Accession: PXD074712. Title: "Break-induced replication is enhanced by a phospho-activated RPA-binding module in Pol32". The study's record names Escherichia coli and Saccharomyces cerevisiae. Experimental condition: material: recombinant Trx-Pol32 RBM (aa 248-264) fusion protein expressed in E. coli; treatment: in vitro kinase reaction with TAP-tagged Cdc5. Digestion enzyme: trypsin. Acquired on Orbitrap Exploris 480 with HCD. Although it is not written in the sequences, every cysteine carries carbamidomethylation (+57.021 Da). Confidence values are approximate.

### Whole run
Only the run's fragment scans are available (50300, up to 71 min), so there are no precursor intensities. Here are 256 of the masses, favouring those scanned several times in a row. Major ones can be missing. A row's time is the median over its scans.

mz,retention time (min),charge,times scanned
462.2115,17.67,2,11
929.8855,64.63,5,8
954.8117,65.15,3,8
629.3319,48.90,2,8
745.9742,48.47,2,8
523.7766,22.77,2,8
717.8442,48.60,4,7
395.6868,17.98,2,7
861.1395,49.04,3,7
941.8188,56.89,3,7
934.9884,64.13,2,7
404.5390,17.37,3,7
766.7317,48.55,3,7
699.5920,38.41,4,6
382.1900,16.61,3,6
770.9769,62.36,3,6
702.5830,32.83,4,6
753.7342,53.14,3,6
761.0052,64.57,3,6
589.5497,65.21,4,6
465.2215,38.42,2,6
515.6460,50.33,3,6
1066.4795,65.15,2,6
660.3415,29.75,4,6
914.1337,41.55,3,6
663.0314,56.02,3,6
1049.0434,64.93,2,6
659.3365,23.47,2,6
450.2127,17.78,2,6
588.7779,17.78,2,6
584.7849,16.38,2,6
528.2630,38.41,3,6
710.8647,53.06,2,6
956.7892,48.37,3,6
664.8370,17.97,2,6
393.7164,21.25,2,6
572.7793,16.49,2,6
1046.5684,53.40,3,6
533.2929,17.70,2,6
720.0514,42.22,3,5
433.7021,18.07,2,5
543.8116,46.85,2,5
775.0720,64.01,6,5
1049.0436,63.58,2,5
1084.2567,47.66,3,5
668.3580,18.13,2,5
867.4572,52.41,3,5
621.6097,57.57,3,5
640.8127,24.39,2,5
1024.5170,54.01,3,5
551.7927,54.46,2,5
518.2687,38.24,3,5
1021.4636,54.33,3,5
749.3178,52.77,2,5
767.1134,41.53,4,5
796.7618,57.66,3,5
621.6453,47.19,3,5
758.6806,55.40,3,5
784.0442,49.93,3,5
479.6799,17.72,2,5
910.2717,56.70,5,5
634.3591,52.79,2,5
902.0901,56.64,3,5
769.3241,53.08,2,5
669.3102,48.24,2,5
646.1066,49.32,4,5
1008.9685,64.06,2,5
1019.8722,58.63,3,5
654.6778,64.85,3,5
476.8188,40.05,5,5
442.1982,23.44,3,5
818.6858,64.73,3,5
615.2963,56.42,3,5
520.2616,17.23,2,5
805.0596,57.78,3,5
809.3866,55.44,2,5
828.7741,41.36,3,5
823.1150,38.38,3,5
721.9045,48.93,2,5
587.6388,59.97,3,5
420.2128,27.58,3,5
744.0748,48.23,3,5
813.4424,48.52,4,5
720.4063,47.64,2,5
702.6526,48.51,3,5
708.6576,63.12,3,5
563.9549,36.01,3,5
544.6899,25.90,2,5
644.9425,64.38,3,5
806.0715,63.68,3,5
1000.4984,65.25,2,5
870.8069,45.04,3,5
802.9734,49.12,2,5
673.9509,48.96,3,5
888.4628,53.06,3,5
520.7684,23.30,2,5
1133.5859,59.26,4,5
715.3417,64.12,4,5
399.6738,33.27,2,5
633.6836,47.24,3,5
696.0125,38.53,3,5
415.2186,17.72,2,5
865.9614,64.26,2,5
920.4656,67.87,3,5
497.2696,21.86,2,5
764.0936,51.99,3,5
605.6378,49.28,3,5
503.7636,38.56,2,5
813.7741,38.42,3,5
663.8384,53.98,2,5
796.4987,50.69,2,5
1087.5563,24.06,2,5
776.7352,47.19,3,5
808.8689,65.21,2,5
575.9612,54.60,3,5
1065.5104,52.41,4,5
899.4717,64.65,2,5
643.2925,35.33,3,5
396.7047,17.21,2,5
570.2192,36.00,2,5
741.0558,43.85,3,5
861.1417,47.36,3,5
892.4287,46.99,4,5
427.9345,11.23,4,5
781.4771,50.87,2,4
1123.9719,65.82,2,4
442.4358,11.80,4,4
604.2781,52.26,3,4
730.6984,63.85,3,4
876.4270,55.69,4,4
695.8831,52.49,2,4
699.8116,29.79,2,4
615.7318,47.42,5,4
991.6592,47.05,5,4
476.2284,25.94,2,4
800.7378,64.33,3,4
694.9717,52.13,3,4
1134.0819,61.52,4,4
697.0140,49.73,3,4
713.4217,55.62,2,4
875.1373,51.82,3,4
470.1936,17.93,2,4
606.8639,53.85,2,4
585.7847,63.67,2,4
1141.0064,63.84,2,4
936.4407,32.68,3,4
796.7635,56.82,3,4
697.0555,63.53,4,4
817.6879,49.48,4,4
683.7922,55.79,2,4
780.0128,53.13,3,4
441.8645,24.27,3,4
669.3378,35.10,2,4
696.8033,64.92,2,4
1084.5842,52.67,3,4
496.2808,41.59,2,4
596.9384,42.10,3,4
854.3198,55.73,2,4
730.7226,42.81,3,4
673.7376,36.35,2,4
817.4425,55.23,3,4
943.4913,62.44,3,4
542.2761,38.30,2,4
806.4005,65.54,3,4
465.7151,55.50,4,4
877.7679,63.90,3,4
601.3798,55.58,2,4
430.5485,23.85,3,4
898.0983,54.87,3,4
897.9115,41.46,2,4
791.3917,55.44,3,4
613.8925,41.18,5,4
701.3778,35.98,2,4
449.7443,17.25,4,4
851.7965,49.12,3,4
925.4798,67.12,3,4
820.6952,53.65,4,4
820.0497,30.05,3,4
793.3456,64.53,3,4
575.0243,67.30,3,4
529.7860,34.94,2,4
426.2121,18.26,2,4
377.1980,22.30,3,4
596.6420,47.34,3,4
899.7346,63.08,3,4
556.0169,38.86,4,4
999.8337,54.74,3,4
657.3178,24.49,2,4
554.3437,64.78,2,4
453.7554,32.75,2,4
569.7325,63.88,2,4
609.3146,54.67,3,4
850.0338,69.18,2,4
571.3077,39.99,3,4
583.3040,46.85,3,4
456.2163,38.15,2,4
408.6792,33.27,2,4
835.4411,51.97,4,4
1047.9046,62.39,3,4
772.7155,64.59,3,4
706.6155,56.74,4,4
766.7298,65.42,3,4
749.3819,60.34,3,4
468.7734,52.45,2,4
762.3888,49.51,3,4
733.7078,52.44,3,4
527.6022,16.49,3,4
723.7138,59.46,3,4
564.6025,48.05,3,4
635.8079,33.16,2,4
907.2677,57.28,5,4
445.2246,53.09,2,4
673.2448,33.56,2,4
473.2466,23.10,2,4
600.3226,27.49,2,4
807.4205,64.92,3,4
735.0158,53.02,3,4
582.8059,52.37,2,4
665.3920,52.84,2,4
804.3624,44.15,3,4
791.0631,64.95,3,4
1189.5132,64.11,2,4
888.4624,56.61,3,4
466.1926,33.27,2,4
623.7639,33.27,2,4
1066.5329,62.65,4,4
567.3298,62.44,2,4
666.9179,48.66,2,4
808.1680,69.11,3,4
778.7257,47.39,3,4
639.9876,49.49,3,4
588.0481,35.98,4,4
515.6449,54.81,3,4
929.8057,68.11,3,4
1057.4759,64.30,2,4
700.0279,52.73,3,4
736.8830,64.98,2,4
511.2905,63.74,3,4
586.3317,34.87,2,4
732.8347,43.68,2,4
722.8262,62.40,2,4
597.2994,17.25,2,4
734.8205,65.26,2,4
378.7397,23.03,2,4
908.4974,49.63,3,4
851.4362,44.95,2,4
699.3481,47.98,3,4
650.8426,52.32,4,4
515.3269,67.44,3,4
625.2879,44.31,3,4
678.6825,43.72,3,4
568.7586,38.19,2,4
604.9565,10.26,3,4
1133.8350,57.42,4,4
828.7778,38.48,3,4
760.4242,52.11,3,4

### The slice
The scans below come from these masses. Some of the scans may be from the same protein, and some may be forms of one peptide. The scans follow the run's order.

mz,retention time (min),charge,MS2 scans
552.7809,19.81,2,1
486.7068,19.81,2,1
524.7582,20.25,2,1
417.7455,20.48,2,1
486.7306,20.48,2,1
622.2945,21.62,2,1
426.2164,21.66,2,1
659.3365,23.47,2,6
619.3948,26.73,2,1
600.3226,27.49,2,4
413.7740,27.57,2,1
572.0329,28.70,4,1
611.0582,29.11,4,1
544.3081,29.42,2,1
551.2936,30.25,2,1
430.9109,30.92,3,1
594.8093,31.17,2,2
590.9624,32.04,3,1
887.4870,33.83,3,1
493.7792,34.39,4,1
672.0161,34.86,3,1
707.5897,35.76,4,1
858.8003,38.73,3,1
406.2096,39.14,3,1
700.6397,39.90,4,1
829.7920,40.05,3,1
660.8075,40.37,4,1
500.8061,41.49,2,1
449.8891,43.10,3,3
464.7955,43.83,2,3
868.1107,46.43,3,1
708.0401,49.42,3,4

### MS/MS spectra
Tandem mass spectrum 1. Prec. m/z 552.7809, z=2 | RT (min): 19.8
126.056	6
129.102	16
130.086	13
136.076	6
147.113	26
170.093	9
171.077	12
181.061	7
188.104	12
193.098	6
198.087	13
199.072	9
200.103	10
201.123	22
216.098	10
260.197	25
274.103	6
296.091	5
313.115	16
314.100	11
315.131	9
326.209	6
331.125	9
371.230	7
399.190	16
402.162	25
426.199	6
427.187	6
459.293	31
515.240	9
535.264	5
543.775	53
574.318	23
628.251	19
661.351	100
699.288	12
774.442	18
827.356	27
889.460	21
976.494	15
Rank 1: QSDISDAQIK (99%)
From: Transcriptional regulator YqjI (yqjI, P64588)
Marked peaks: y1 147.113 | y2 260.197 | y4 459.293 | y5 574.318 | y6 661.351 | y7 774.442 | y8 889.460 | y9 976.494 | b2 216.098 | b3 331.125 | y1-H2O 129.102 | y1-NH3 130.086 | y3-NH3 371.230 | b2-H2O 198.087 | b2-NH3 199.072 | b3-H2O 313.115 | b3-NH3 314.100 | b4-H2O 426.199 | b4-NH3 427.187 | b6-H2O 628.251 | b7-H2O 699.288 | b8-H2O 827.356 | a2 188.104 | precursor-H2O^2+ 543.775 | AQ internal 200.103 | IS internal 201.123 | SDA internal 274.103 | DAQ internal 315.131 | SDAQ internal 402.162

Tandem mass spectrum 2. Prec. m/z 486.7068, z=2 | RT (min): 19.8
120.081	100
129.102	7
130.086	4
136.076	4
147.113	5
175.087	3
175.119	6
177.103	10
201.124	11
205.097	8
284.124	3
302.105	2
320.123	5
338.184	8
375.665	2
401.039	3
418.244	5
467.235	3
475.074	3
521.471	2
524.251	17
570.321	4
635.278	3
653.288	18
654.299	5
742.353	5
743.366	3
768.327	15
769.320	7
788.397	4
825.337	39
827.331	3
Rank 1: FGDEGEYR (99%)
From: Trehalose-6-phosphate hydrolase (treC, P28904)
Marked peaks: y1 175.119 | y2 338.184 | y4 524.251 | y5 653.288 | y6 768.327 | y7 825.337 | b2 205.097 | b3 320.123 | y5-H2O 635.278 | a2 177.103 | imm F 120.081 | imm Y 136.076

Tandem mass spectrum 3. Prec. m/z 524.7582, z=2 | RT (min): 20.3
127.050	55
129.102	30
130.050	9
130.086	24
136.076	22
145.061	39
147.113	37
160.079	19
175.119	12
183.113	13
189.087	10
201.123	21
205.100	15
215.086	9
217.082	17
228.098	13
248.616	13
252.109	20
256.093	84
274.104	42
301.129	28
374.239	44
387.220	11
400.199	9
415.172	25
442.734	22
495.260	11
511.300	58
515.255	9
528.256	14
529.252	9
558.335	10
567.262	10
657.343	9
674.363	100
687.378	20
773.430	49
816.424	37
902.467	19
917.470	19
Rank 1: MTEEQALAR (90%)
From: 6,7-dimethyl-8-ribityllumazine synthase (RIB4, P50861, Saccharomyces cerevisiae)
Marked peaks: y1 175.119 | y5 558.335 | y6 687.378 | y7 816.424 | y8 917.470 | y7-NH3^2+ 400.199 | b2-H2O 215.086 | a2 205.100

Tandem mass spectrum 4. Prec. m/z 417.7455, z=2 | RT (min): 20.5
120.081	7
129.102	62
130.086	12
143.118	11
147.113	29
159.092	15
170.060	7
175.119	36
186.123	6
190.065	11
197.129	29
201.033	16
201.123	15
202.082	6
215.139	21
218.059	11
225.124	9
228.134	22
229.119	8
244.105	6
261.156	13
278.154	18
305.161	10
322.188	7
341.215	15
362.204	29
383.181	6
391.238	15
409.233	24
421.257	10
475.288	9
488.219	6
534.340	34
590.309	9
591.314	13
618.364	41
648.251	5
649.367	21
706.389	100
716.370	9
Rank 1: KGDLVFR (99%)
From: Diguanylate cyclase DgcM (dgcM, P77302)
Marked peaks: y1 175.119 | y2 322.188 | y3 421.257 | y4 534.340 | y5 649.367 | y6 706.389 | b2 186.123 | y2-NH3 305.161 | precursor-NH3^2+ 409.233 | imm F 120.081

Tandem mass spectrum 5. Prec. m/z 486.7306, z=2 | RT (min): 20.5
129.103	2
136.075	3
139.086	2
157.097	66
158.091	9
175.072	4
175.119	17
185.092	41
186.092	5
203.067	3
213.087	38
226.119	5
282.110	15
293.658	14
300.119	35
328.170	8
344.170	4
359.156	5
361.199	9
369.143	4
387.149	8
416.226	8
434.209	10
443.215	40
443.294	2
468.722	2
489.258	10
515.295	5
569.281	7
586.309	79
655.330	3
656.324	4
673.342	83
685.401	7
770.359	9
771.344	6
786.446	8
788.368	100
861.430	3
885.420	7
Rank 1: SPDSPQWR (99%)
From: Outer-membrane lipoprotein LolB (lolB, P61321)
Marked peaks: y1 175.119 | y2 361.199 | y3 489.258 | y4 586.309 | y4^2+ 293.658 | y5 673.342 | y6 788.368 | y7 885.420 | y7^2+ 443.215 | b2 185.092 | b3 300.119 | b4 387.149 | y1-NH3 158.091 | y2-NH3 344.170 | y4-NH3 569.281 | y5-H2O 655.330 | y5-H2O^2+ 328.170 | y6-H2O 770.359 | y6-NH3 771.344 | y7-H2O^2+ 434.209 | b3-H2O 282.110 | b4-H2O 369.143 | a2 157.097 | a4 359.156 | DS-CO internal 175.072 | DS internal 203.067 | PD internal 213.087 | PQ internal 226.119

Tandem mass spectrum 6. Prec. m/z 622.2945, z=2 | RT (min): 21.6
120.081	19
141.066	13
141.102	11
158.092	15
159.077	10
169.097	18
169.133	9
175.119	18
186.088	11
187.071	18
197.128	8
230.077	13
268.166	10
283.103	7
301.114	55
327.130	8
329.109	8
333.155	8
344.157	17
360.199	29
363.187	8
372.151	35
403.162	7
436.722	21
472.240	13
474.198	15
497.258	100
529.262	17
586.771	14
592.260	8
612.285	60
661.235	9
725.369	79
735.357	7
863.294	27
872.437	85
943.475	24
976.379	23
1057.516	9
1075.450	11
Rank 1: ADNAFLDHGQR (99%)
From: Peptidyl-prolyl cis-trans isomerase A (ppiA, P0AFL5)
Marked peaks: y1 175.119 | y3 360.199 | y4 497.258 | y5 612.285 | y6 725.369 | y6^2+ 363.187 | y7 872.437 | y7^2+ 436.722 | y8 943.475 | y8^2+ 472.240 | y9 1057.516 | y9^2+ 529.262 | y10^2+ 586.771 | b2 187.071 | b3 301.114 | b4 372.151 | y1-NH3 158.092 | b3-H2O 283.103 | a2 159.077 | a4 344.157 | NA internal 186.088 | DN internal 230.077 | NAF internal 333.155 | imm F 120.081

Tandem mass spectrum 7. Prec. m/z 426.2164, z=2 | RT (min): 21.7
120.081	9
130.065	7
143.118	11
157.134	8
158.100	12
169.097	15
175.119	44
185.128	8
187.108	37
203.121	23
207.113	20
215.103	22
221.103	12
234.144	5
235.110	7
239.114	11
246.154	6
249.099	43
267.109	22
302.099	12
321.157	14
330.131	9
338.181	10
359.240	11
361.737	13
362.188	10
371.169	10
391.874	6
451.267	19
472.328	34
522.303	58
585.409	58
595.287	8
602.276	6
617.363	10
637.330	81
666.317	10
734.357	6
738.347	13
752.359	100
Rank 1: VDDALYR (99%)
From: Diguanylate cyclase DgcM (dgcM, P77302)
Marked peaks: y1 175.119 | y2 338.181 | y3 451.267 | y4 522.303 | y5 637.330 | y6 752.359 | b2 215.103 | b3 330.131 | y2-NH3 321.157 | a2 187.108 | AL-CO internal 157.134 | AL internal 185.128 | DDA internal 302.099

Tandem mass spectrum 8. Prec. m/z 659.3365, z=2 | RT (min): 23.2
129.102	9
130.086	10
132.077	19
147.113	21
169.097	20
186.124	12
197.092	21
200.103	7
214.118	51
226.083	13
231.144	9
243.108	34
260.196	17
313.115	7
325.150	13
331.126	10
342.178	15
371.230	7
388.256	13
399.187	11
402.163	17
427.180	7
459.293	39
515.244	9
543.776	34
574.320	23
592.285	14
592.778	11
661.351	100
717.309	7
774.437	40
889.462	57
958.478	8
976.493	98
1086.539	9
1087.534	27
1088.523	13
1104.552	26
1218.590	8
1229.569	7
Relative to scan 1, the neutral mass is about 213.11 Da heavier. Recurring here: that scan's y1, y2, y4, y5, y6, y7, y8 and y9.
Rank 1: VNQSDISDAQIK (99%)
From: Transcriptional regulator YqjI (yqjI, P64588)
Marked peaks: y1 147.113 | y2 260.196 | y3 388.256 | y4 459.293 | y5 574.320 | y6 661.351 | y7 774.437 | y8 889.462 | y9 976.493 | y10 1104.552 | y11 1218.590 | b2 214.118 | b3 342.178 | y1-H2O 129.102 | y1-NH3 130.086 | y3-NH3 371.230 | y9-H2O 958.478 | y10-H2O 1086.539 | y10-NH3 1087.534 | y10-H2O^2+ 543.776 | b2-NH3 197.092 | b3-NH3 325.150 | a2 186.124 | AQ internal 200.103 | NQ internal 243.108 | QSD-H2O internal 313.115 | QSD internal 331.126 | SDAQ internal 402.163

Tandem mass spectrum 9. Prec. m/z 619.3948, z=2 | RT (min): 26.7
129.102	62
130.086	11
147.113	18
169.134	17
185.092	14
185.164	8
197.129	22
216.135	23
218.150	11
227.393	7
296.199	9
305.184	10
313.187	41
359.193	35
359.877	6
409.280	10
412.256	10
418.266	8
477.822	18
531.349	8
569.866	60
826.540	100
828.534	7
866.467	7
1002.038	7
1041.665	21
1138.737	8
Rank 1: VPSKPVVILSAK (99%)
From: Peptidyl-prolyl cis-trans isomerase A (ppiA, P0AFL5)
Marked peaks: y1 147.113 | y2 218.150 | y3 305.184 | y4 418.266 | y5 531.349 | y8 826.540 | y9^2+ 477.822 | y10 1041.665 | y11^2+ 569.866 | b2 197.129 | b4 412.256 | y1-H2O 129.102 | y1-NH3 130.086 | a2 169.134 | PS internal 185.092 | SK internal 216.135 | PVV internal 296.199 | PSK internal 313.187 | PVVI internal 409.280

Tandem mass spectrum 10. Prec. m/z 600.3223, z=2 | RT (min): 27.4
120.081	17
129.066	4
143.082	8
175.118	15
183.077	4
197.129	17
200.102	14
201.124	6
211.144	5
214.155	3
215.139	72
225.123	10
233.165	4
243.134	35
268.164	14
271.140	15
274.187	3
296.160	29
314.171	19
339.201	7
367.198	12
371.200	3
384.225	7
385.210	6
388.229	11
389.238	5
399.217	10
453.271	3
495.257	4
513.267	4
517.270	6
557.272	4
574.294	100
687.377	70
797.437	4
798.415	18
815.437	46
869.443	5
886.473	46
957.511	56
Rank 1: ELAAQIGENVR (99%)
From: ATP-dependent RNA helicase RhlE (rhlE, P25888)
Marked peaks: y1 175.118 | y2 274.187 | y3 388.229 | y4 517.270 | y5 574.294 | y6 687.377 | y7 815.437 | y8 886.473 | y9 957.511 | b2 243.134 | b3 314.171 | b4 385.210 | b5 513.267 | y3-NH3 371.200 | y5-NH3 557.272 | y7-NH3 798.415 | y7-H2O^2+ 399.217 | y8-NH3 869.443 | b2-H2O 225.123 | b3-H2O 296.160 | b4-H2O 367.198 | b5-H2O 495.257 | a2 215.139 | AA internal 143.082 | AQ internal 200.102 | AAQ internal 271.140 | LAAQ internal 384.225

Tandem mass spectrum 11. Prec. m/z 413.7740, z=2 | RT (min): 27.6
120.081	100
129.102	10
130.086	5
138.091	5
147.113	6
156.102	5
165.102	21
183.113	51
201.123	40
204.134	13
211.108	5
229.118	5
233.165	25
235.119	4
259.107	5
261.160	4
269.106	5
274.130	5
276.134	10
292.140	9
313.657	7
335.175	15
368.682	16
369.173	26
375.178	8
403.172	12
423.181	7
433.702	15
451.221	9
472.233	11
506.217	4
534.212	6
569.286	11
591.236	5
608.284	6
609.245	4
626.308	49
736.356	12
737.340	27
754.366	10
Rank 1: PVVILSAK (30%)
From: Peptidyl-prolyl cis-trans isomerase A (ppiA, P0AFL5), if the peptide is right
Marked peaks: y1 147.113 | y1-H2O 129.102 | y1-NH3 130.086 | y2-NH3 201.123

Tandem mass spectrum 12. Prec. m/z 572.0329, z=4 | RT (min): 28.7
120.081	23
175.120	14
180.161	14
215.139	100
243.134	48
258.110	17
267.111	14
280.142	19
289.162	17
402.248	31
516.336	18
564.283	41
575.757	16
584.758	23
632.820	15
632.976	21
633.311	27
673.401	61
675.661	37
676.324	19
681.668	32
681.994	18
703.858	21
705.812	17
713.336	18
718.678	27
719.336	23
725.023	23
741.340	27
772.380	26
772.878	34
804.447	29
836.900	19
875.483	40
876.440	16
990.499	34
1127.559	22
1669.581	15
Rank 1: LEEQLEHAAHHDAMTGLLNR (99%)
From: Diguanylate cyclase DgcM (dgcM, P77302)
Marked peaks: y1 175.120 | y2 289.162 | y3 402.248 | y6 673.401 | y7 804.447 | y8 875.483 | y9 990.499 | y10 1127.559 | y10^2+ 564.283 | y11^2+ 632.820 | y13^2+ 703.858 | y14^2+ 772.380 | y15^2+ 836.900 | y18^3+ 681.668 | b2 243.134 | b12^2+ 705.812 | b13^2+ 741.340 | a2 215.139 | EQ internal 258.110 | EH internal 267.111 | HAA internal 280.142 | y14^2+ iso1 772.878

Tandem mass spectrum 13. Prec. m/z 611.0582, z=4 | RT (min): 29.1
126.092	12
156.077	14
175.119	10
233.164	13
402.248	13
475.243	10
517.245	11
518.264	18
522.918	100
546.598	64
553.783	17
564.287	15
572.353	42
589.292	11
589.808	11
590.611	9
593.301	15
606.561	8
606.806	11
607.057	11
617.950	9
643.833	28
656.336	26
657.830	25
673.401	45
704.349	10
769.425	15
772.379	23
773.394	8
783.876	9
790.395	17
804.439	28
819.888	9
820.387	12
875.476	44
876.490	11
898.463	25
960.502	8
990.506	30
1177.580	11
Compared with scan 12, the neutral mass is about 156.10 Da heavier. Shared peaks include that scan's y1, y3, y6, y7, y8, y9, y10^2+ and y14^2+. Moved by the same mass, divided by the ion's charge: that scan's b12^2+ to 783.876 (b13^2+ here).
Rank 1: RLEEQLEHAAHHDAMTGLLNR (99%)
From: Diguanylate cyclase DgcM (dgcM, P77302)
Marked peaks: y1 175.119 | y3 402.248 | y5 572.353 | y6 673.401 | y7 804.439 | y8 875.476 | y9 990.506 | y10^2+ 564.287 | y14^2+ 772.379 | b5 656.336 | b6 769.425 | b7 898.463 | b8^2+ 518.264 | b9^2+ 553.783 | b10 1177.580 | b11^2+ 657.830 | b13^2+ 783.876 | b13^3+ 522.918 | b14^3+ 546.598 | precursor-H2O^4+ 606.561 | precursor-NH3^4+ 606.806 | precursor-NH3^4+ iso1 607.057

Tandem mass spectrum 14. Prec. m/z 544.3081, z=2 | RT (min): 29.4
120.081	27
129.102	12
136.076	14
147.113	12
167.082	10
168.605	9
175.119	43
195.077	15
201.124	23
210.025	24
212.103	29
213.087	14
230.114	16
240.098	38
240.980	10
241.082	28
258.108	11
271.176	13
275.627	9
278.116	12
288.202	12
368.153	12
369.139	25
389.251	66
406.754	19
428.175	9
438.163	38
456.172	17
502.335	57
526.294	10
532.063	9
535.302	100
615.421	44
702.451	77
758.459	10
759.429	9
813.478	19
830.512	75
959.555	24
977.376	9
Rank 1: QEQSLITIR (99%)
From: Transcriptional regulator YqjI (yqjI, P64588)
Marked peaks: y1 175.119 | y2 288.202 | y3 389.251 | y4 502.335 | y5 615.421 | y6 702.451 | y7 830.512 | y8 959.555 | b2 258.108 | y2-NH3 271.176 | y7-NH3 813.478 | y7-H2O^2+ 406.754 | b2-H2O 240.098 | b2-NH3 241.082 | b3-H2O 368.153 | b3-NH3 369.139 | b4-NH3 456.172 | a2 230.114 | precursor-H2O^2+ 535.302 | SL internal 201.124

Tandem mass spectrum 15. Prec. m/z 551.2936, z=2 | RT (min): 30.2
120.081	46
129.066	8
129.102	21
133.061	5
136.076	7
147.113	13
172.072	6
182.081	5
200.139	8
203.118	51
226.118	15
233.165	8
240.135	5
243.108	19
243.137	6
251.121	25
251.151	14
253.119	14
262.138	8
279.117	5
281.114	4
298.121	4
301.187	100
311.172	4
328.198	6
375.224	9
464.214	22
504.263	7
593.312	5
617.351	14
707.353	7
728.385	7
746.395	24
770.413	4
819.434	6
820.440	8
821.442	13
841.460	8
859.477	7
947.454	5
Rank 1: AGNIELELDK (99%)
From: Peptidyl-prolyl cis-trans isomerase A (ppiA, P0AFL5)
Marked peaks: y1 147.113 | y2 262.138 | y3 375.224 | y4 504.263 | y5 617.351 | y6 746.395 | y7 859.477 | b2 129.066 | b3 243.108 | y1-H2O 129.102 | y6-H2O 728.385 | y7-H2O 841.460

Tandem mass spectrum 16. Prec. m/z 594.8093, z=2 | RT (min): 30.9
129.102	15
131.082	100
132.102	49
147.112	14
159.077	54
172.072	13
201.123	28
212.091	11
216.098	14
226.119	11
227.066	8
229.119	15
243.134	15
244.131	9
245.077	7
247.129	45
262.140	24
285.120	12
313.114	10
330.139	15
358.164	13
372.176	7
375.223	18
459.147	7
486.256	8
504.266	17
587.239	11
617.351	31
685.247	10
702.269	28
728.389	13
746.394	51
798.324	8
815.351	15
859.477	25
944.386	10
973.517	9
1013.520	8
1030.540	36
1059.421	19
Against scan 15, this peptide measures about 87.03 Da heavier. Shared peaks include that scan's y1, y2, y3, y4, y5, y6 and y7. Moved by the same mass: scan 15's b2 to 216.098 (b3 here), b3 to 330.139 (b4 here).
Rank 1: SAGNIELELDK (99%)
From: Peptidyl-prolyl cis-trans isomerase A (ppiA, P0AFL5)
Marked peaks: y1 147.112 | y2 262.140 | y3 375.223 | y4 504.266 | y5 617.351 | y6 746.394 | y7 859.477 | y8 973.517 | y9 1030.540 | b2 159.077 | b3 216.098 | b4 330.139 | y1-H2O 129.102 | y2-H2O 244.131 | y4-H2O 486.256 | y6-H2O 728.389 | y9-NH3 1013.520 | b4-NH3 313.114 | a2 131.082 | GN internal 172.072 | LD-CO internal 201.123 | LD internal 229.119 | IE internal 243.134 | ELE internal 372.176

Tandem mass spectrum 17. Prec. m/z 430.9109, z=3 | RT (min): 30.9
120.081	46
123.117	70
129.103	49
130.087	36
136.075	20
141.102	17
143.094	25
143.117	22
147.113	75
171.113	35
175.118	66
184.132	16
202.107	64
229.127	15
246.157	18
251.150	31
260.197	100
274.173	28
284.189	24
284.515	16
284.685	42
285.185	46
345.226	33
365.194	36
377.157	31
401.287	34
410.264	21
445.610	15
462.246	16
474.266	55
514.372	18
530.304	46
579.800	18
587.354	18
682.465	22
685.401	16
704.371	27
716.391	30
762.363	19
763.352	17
Rank 1: LHNPLEIEVAR (99%)
From: ATP-dependent RNA helicase RhlE (rhlE, P25888)
Marked peaks: y1 175.118 | y2 246.157 | y3 345.226 | y4 474.266 | y5 587.354 | y6 716.391 | b2 251.150 | b3 365.194 | b4 462.246 | b6 704.371 | y2-NH3 229.127

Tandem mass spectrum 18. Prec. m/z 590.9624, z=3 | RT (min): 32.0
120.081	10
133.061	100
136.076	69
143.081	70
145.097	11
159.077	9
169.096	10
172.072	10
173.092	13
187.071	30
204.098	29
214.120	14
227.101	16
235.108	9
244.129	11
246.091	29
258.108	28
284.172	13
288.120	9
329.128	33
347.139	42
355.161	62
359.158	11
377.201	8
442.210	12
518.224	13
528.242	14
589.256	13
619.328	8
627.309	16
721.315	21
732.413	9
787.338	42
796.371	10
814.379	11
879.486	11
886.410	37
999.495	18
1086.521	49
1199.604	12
Rank 1: AAATGEALSLVCVDEHK (99%)
From: ATP-dependent RNA helicase RhlE (rhlE, P25888)
Marked peaks: y2 284.172 | y4 528.242 | y5 627.309 | y6 787.338 | y7 886.410 | y8 999.495 | y9 1086.521 | y10 1199.604 | b2 143.081 | b3 214.120 | AAT internal 244.129 | GEA internal 258.108 | TGE internal 288.120 | ATGE internal 359.158
Probably co-isolated: NGEFIEITEK (2+, m/z 590.30): b2 172.072 | y3 377.201 | y5 619.328 | y6 732.413 | y7 879.486

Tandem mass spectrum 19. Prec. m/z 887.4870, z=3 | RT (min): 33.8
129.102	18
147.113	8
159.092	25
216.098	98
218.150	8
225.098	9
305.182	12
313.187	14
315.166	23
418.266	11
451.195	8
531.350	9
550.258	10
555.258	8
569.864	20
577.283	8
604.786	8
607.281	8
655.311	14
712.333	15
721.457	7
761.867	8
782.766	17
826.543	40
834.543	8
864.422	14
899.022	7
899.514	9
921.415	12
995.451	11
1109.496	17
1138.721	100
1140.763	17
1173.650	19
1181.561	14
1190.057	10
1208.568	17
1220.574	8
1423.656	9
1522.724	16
Compared with scan 9, the neutral mass is about 1422.66 Da heavier. Shared peaks include scan 9's y1, y2, y3, y4, y5, y8 and y11^2+.
Rank 1: SQVPTHDVGPYQNVPSKPVVILSAK (99%)
From: Peptidyl-prolyl cis-trans isomerase A (ppiA, P0AFL5)
Marked peaks: y1 147.113 | y2 218.150 | y3 305.182 | y4 418.266 | y5 531.350 | y8 826.543 | y11 1138.721 | y11^2+ 569.864 | y17^2+ 899.022 | y22^2+ 1173.650 | y22^3+ 782.766 | b2 216.098 | b3 315.166 | b8 864.422 | b11 1181.561 | b12^2+ 655.311 | b13 1423.656 | b13^2+ 712.333 | b14 1522.724 | b14^2+ 761.867 | y1-H2O 129.102 | PSK internal 313.187 | PTHD internal 451.195 | PTHDV internal 550.258 | PTHDVG internal 607.281

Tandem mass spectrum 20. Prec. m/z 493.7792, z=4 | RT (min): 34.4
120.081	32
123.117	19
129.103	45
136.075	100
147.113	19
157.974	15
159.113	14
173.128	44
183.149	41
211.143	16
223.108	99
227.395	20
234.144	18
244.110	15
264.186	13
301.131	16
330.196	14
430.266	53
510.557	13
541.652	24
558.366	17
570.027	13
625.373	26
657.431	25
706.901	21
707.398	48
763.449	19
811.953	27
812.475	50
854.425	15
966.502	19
Rank 1: VSYPIYHIDNIVKPVSK (99%)
From: Phosphoenolpyruvate carboxykinase (ATP) (pckA, Q8X733)
Marked peaks: y1 147.113 | y2 234.144 | y4 430.266 | y5 558.366 | y6 657.431 | y11^2+ 625.373 | y12^2+ 706.901 | y13^2+ 763.449 | y14^2+ 811.953 | y14^3+ 541.652 | y1-H2O 129.103 | a2 159.113 | PI-CO internal 183.149 | PI internal 211.143 | YH internal 301.131 | imm Y 136.075

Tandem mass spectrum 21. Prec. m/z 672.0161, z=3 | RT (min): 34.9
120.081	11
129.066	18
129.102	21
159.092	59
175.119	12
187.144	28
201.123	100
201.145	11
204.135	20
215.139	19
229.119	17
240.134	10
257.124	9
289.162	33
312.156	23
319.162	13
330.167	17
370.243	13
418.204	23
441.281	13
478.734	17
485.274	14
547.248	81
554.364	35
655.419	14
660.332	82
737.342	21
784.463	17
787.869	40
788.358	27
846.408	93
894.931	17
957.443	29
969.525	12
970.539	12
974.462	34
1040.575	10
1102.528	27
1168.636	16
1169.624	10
Rank 1: KQIALTEQGAQWLEENR (99%)
From: Transcriptional regulator YqjI (yqjI, P64588)
Marked peaks: y1 175.119 | y2 289.162 | y3 418.204 | y4 547.248 | y5 660.332 | y6 846.408 | y7 974.462 | y9 1102.528 | b3 370.243 | b4 441.281 | b5 554.364 | b6 655.419 | b7 784.463 | b9 969.525 | b9^2+ 485.274 | b10 1040.575 | b11 1168.636 | y7-NH3 957.443 | y7-H2O^2+ 478.734 | b2-NH3 240.134 | b2-H2O^2+ 120.081 | GA internal 129.066 | LT-CO internal 187.144 | LT internal 215.139 | QGA internal 257.124 | imm W 159.092

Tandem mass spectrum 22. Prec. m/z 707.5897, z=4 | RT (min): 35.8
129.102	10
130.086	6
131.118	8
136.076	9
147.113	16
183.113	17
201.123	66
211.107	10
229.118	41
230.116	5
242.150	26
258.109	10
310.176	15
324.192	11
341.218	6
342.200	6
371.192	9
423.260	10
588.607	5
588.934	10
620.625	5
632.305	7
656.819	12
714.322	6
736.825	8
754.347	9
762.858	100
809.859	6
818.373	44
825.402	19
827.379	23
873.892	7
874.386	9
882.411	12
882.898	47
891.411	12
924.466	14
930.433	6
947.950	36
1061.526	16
Rank 1: not identified

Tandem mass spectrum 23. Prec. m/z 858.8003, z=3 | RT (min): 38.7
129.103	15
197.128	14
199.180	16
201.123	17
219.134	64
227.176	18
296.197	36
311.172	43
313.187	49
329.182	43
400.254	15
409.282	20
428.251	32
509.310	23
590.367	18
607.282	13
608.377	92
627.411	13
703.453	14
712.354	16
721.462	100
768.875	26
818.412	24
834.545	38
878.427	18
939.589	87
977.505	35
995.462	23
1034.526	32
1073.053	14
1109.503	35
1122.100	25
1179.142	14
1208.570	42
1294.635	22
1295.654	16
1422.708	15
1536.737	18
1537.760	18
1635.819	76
Rank 1: ISQVPTHDVGPYQNVPSKPVVILS (99%)
From: Peptidyl-prolyl cis-trans isomerase A (ppiA, P0AFL5)
Marked peaks: y2 219.134 | y6 627.411 | y9 939.589 | b2 201.123 | b3 329.182 | b4 428.251 | b8 878.427 | b9 977.505 | b10 1034.526 | b12 1294.635 | b13 1422.708 | b14 1536.737 | b14^2+ 768.875 | b15 1635.819 | b15^2+ 818.412 | b21^2+ 1122.100 | y22-NH3^2+ 1179.142 | b3-H2O 311.172 | a4 400.254 | VP internal 197.128 | IL-CO internal 199.180 | IL internal 227.176 | PVV internal 296.197 | PSK internal 313.187 | PVVI internal 409.282 | PSKPV internal 509.310 | PTHDVG internal 607.282 | PSKPVV internal 608.377

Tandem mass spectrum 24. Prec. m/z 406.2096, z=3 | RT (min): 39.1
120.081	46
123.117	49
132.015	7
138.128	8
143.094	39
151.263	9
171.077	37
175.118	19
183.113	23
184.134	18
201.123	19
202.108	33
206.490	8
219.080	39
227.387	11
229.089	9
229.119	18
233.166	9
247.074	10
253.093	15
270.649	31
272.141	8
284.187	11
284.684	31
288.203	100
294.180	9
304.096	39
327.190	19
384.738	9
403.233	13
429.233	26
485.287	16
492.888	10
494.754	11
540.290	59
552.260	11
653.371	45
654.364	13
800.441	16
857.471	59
Rank 1: LDMGFIHDIR (99%)
From: ATP-dependent RNA helicase RhlE (rhlE, P25888)
Marked peaks: y1 175.118 | y2 288.203 | y3 403.233 | y4 540.290 | y4^2+ 270.649 | y5 653.371 | y5^2+ 327.190 | y6 800.441 | y7 857.471 | y7^2+ 429.233 | y8^2+ 494.754 | b2 229.119 | a2 201.123 | DM-CO internal 219.080 | DM internal 247.074 | HD internal 253.093 | DMG internal 304.096 | imm F 120.081

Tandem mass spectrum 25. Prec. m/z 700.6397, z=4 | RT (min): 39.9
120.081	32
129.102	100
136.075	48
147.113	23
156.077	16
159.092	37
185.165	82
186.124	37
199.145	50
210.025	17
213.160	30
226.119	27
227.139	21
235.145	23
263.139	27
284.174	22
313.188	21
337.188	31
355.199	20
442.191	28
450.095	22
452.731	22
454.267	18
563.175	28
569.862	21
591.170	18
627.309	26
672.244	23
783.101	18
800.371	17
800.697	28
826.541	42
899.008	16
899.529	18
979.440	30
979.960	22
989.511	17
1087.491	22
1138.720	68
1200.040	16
Rank 1: [Delta:H(2)C(2)]-ISQVPTHDVGPYQNVPSKPVVILSAK (30%)
From: Peptidyl-prolyl cis-trans isomerase A (ppiA, P0AFL5), if the peptide is right
Marked peaks: y1 147.113 | y8 826.541 | y11 1138.720 | y11^2+ 569.862 | b2 227.139 | b3 355.199 | b4 454.267 | b8^2+ 452.731 | y1-H2O 129.102 | b3-H2O 337.188 | a2 199.145 | PSK internal 313.188 | imm Y 136.075

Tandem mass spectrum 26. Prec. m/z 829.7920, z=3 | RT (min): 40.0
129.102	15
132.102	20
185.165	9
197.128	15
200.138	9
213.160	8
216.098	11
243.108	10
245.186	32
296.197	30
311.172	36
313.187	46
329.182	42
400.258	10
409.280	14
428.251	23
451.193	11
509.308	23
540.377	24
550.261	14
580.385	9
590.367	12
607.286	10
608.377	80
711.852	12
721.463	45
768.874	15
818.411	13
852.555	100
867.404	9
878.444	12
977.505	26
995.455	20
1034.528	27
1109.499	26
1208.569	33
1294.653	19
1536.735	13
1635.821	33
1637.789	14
Compared with scan 23, the neutral mass is about 87.02 Da lighter. Shared peaks include that scan's b8, b9, b10, b12, b14, b14^2+, b15 and b15^2+. Shifted by that mass: scan 23's y6 to 540.377 (y5 here), y9 to 852.555 (y8 here).
Rank 1: ISQVPTHDVGPYQNVPSKPVVIL (99%)
From: Peptidyl-prolyl cis-trans isomerase A (ppiA, P0AFL5)
Marked peaks: y1 132.102 | y2 245.186 | y5 540.377 | y8 852.555 | b3 329.182 | b4 428.251 | b8 878.444 | b9 977.505 | b10 1034.528 | b12 1294.653 | b13^2+ 711.852 | b14 1536.735 | b14^2+ 768.874 | b15 1635.821 | b15^2+ 818.411 | b3-H2O 311.172 | a4 400.258 | VI-CO internal 185.165 | VP internal 197.128 | VI internal 213.160 | SQ internal 216.098 | QN internal 243.108 | PVV internal 296.197 | PSK internal 313.187 | PVVI internal 409.280 | PTHD internal 451.193 | PSKPV internal 509.308 | PTHDV internal 550.261 | PTHDVG internal 607.286 | PSKPVV internal 608.377

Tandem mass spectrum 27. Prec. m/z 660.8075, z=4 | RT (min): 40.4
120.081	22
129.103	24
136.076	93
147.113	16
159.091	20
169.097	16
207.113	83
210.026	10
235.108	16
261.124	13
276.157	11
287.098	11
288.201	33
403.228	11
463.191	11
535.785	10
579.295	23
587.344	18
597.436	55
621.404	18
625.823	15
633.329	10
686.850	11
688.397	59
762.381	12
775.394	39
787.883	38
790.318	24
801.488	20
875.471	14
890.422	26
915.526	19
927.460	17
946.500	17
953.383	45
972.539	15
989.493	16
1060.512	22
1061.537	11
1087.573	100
Rank 1: GSTMHFEYISDSTTHALMNLQEK (90%)
From: 6,7-dimethyl-8-ribityllumazine synthase (RIB4, P50861, Saccharomyces cerevisiae)
Marked peaks: y1 147.113 | y2 276.157 | y6 762.381 | y7 875.471 | y8 946.500 | y12^2+ 686.850 | y14^2+ 787.883 | b7 790.318 | b8 953.383 | y1-H2O 129.103 | imm F 120.081 | imm Y 136.076

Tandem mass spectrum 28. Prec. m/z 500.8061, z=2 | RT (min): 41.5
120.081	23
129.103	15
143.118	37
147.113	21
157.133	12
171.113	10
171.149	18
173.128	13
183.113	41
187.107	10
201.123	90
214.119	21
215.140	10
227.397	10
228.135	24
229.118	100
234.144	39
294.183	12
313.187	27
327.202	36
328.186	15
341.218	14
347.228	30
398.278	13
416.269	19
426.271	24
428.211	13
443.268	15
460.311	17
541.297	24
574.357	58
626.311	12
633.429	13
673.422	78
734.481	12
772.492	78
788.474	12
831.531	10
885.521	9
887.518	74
Rank 1: LDVVNLISK (99%)
From: Trehalose-6-phosphate hydrolase (treC, P28904)
Marked peaks: y1 147.113 | y2 234.144 | y3 347.228 | y4 460.311 | y5 574.357 | y6 673.422 | y7 772.492 | y8 887.518 | b2 229.118 | b3 328.186 | b5 541.297 | y1-H2O 129.103 | a2 201.123 | VN internal 214.119 | NL internal 228.135 | VVN internal 313.187 | VNL internal 327.202 | NLI internal 341.218 | VVNL internal 426.271 | DVVN internal 428.211

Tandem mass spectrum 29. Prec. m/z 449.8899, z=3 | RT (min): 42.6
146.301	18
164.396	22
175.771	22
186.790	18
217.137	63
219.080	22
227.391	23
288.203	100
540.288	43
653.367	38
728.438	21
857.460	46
Against scan 24, this peptide measures about 131.04 Da heavier. The peaks in common include scan 24's y2, y4, y5 and y7.
Rank 1: MLDMGFIHDIR (90%)
From: ATP-dependent RNA helicase RhlE (rhlE, P25888)
Marked peaks: y2 288.203 | y4 540.288 | y5 653.367 | y7 857.460 | a2 217.137

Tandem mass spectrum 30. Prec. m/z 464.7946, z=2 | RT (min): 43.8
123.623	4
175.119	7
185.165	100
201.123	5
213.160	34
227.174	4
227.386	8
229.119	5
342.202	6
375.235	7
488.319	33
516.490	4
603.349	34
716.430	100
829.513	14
Rank 1: VILDILSR (99%)
From: Transcriptional regulator YqjI (yqjI, P64588)
Marked peaks: y1 175.119 | y3 375.235 | y4 488.319 | y5 603.349 | y6 716.430 | y7 829.513 | b2 213.160 | a2 185.165 | LS internal 201.123 | IL internal 227.174 | LD internal 229.119 | ILD internal 342.202

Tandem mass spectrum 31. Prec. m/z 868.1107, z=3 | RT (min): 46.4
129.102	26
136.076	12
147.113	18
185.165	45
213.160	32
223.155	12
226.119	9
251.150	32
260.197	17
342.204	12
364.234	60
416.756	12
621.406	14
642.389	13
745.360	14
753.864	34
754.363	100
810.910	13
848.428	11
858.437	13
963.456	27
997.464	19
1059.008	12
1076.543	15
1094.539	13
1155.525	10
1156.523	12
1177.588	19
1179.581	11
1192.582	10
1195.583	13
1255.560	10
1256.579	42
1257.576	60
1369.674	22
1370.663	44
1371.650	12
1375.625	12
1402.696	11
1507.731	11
Rank 1: IVEFIEKPDQPQTLDSDIMAVGR isolated at M+1 (65%); IVEFIEKPDQ[Deamidated]PQTLDSDIMAVGR (20%)
The 1 Da shift has two readings: isotope or deamidation.
From: UTP--glucose-1-phosphate uridylyltransferase (galF, P0AAB7)
Marked peaks for the first candidate: y8 848.428 | y9 963.456 | y10 1076.543 | y11 1177.588 | y13 1402.696 | b2 213.160 | b3 342.204 | a2 185.165

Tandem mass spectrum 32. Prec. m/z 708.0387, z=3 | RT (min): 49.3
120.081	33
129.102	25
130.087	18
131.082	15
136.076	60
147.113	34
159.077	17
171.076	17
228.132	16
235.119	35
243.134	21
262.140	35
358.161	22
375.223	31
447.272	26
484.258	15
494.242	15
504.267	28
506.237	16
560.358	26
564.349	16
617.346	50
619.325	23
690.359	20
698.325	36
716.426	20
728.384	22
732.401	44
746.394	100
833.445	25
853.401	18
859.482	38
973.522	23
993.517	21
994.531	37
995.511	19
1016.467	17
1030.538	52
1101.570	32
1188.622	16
Compared with scan 16, the neutral mass is about 933.49 Da heavier. Shared peaks include scan 16's y2, y3, y4, y5, y6, y7, y8 and y9.
Rank 1: GDPHVLLTTSAGNIELELDK (99%)
From: Peptidyl-prolyl cis-trans isomerase A (ppiA, P0AFL5)
Marked peaks: y1 147.113 | y2 262.140 | y3 375.223 | y4 504.267 | y5 617.346 | y6 746.394 | y7 859.482 | y8 973.522 | y9 1030.538 | y10 1101.570 | y11 1188.622 | b5 506.237 | b6 619.325 | b7 732.401 | b8 833.445 | y1-H2O 129.102 | y1-NH3 130.087 | y6-H2O 728.384 | SA-CO internal 131.082 | SA internal 159.077 | PH internal 235.119 | IE internal 243.134 | ELD internal 358.161 | PHVL internal 447.272 | PHVLL internal 560.358

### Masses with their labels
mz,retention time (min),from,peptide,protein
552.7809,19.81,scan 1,QSDISDAQIK,yqjI
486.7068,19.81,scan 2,FGDEGEYR,treC
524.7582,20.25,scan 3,MTEEQALAR,RIB4
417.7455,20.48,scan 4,KGDLVFR,dgcM
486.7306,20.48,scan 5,SPDSPQWR,lolB
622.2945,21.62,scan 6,ADNAFLDHGQR,ppiA
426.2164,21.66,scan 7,VDDALYR,dgcM
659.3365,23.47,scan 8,VNQSDISDAQIK,yqjI
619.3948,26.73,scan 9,VPSKPVVILSAK,ppiA
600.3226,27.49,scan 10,ELAAQIGENVR,rhlE
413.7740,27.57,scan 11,PVVILSAK (only a guess),"ppiA, if the peptide is right"
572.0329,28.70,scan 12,LEEQLEHAAHHDAMTGLLNR,dgcM
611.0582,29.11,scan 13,RLEEQLEHAAHHDAMTGLLNR,dgcM
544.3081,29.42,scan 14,QEQSLITIR,yqjI
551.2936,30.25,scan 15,AGNIELELDK,ppiA
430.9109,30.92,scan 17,LHNPLEIEVAR,rhlE
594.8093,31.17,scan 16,SAGNIELELDK,ppiA
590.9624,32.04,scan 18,AAATGEALSLVCVDEHK,rhlE
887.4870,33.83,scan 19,SQVPTHDVGPYQNVPSKPVVILSAK,ppiA
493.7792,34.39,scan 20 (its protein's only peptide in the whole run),VSYPIYHIDNIVKPVSK,pckA (rests on one peptide)
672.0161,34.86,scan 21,KQIALTEQGAQWLEENR,yqjI
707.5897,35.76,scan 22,unknown,-
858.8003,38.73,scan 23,ISQVPTHDVGPYQNVPSKPVVILS,ppiA
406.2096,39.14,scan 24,LDMGFIHDIR,rhlE
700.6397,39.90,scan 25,[Delta:H(2)C(2)]-ISQVPTHDVGPYQNVPSKPVVILSAK (only a guess),"ppiA, if the peptide is right"
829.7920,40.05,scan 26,ISQVPTHDVGPYQNVPSKPVVIL,ppiA
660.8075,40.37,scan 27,GSTMHFEYISDSTTHALMNLQEK,RIB4
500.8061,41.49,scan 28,LDVVNLISK,treC
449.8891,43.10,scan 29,MLDMGFIHDIR,rhlE
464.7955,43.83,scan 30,VILDILSR,yqjI
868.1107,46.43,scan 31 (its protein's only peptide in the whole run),IVEFIEKPDQPQTLDSDIMAVGR isolated at M+1 (uncertain),galF (rests on one peptide)
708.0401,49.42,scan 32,GDPHVLLTTSAGNIELELDK,ppiA

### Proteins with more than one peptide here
- Scans 1, 8, 14, 21 and 30: 5 peptides of Transcriptional regulator YqjI (yqjI, P64588). These scans cover residues 66-73, 108-116, 123-139 and 179-190 of its 207 residues.
- Scans 2 and 28: 2 peptides of Trehalose-6-phosphate hydrolase (treC, P28904). These scans cover residues 199-207 and 333-340 of its 551 residues.
- Scans 3 and 27: 2 peptides of 6,7-dimethyl-8-ribityllumazine synthase (RIB4, P50861, Saccharomyces cerevisiae). These scans cover residues 94-116 and 129-137 of its 169 residues.
- Scans 4, 7, 12 and 13: 4 peptides of Diguanylate cyclase DgcM (dgcM, P77302). These scans cover residues 244-264, 324-330 and 392-398 of its 410 residues.
- Scans 6, 9, 15, 16, 19, 23, 26 and 32: 8 peptides of Peptidyl-prolyl cis-trans isomerase A (ppiA, P0AFL5). These scans cover residues 27-46, 132-142 and 162-187 of its 190 residues. Scans 11 and 25 may belong here too.
- Scans 10, 17, 18, 24 and 29: 5 peptides of ATP-dependent RNA helicase RhlE (rhlE, P25888). These scans cover residues 86-96, 161-171, 202-212 and 339-355 of its 454 residues.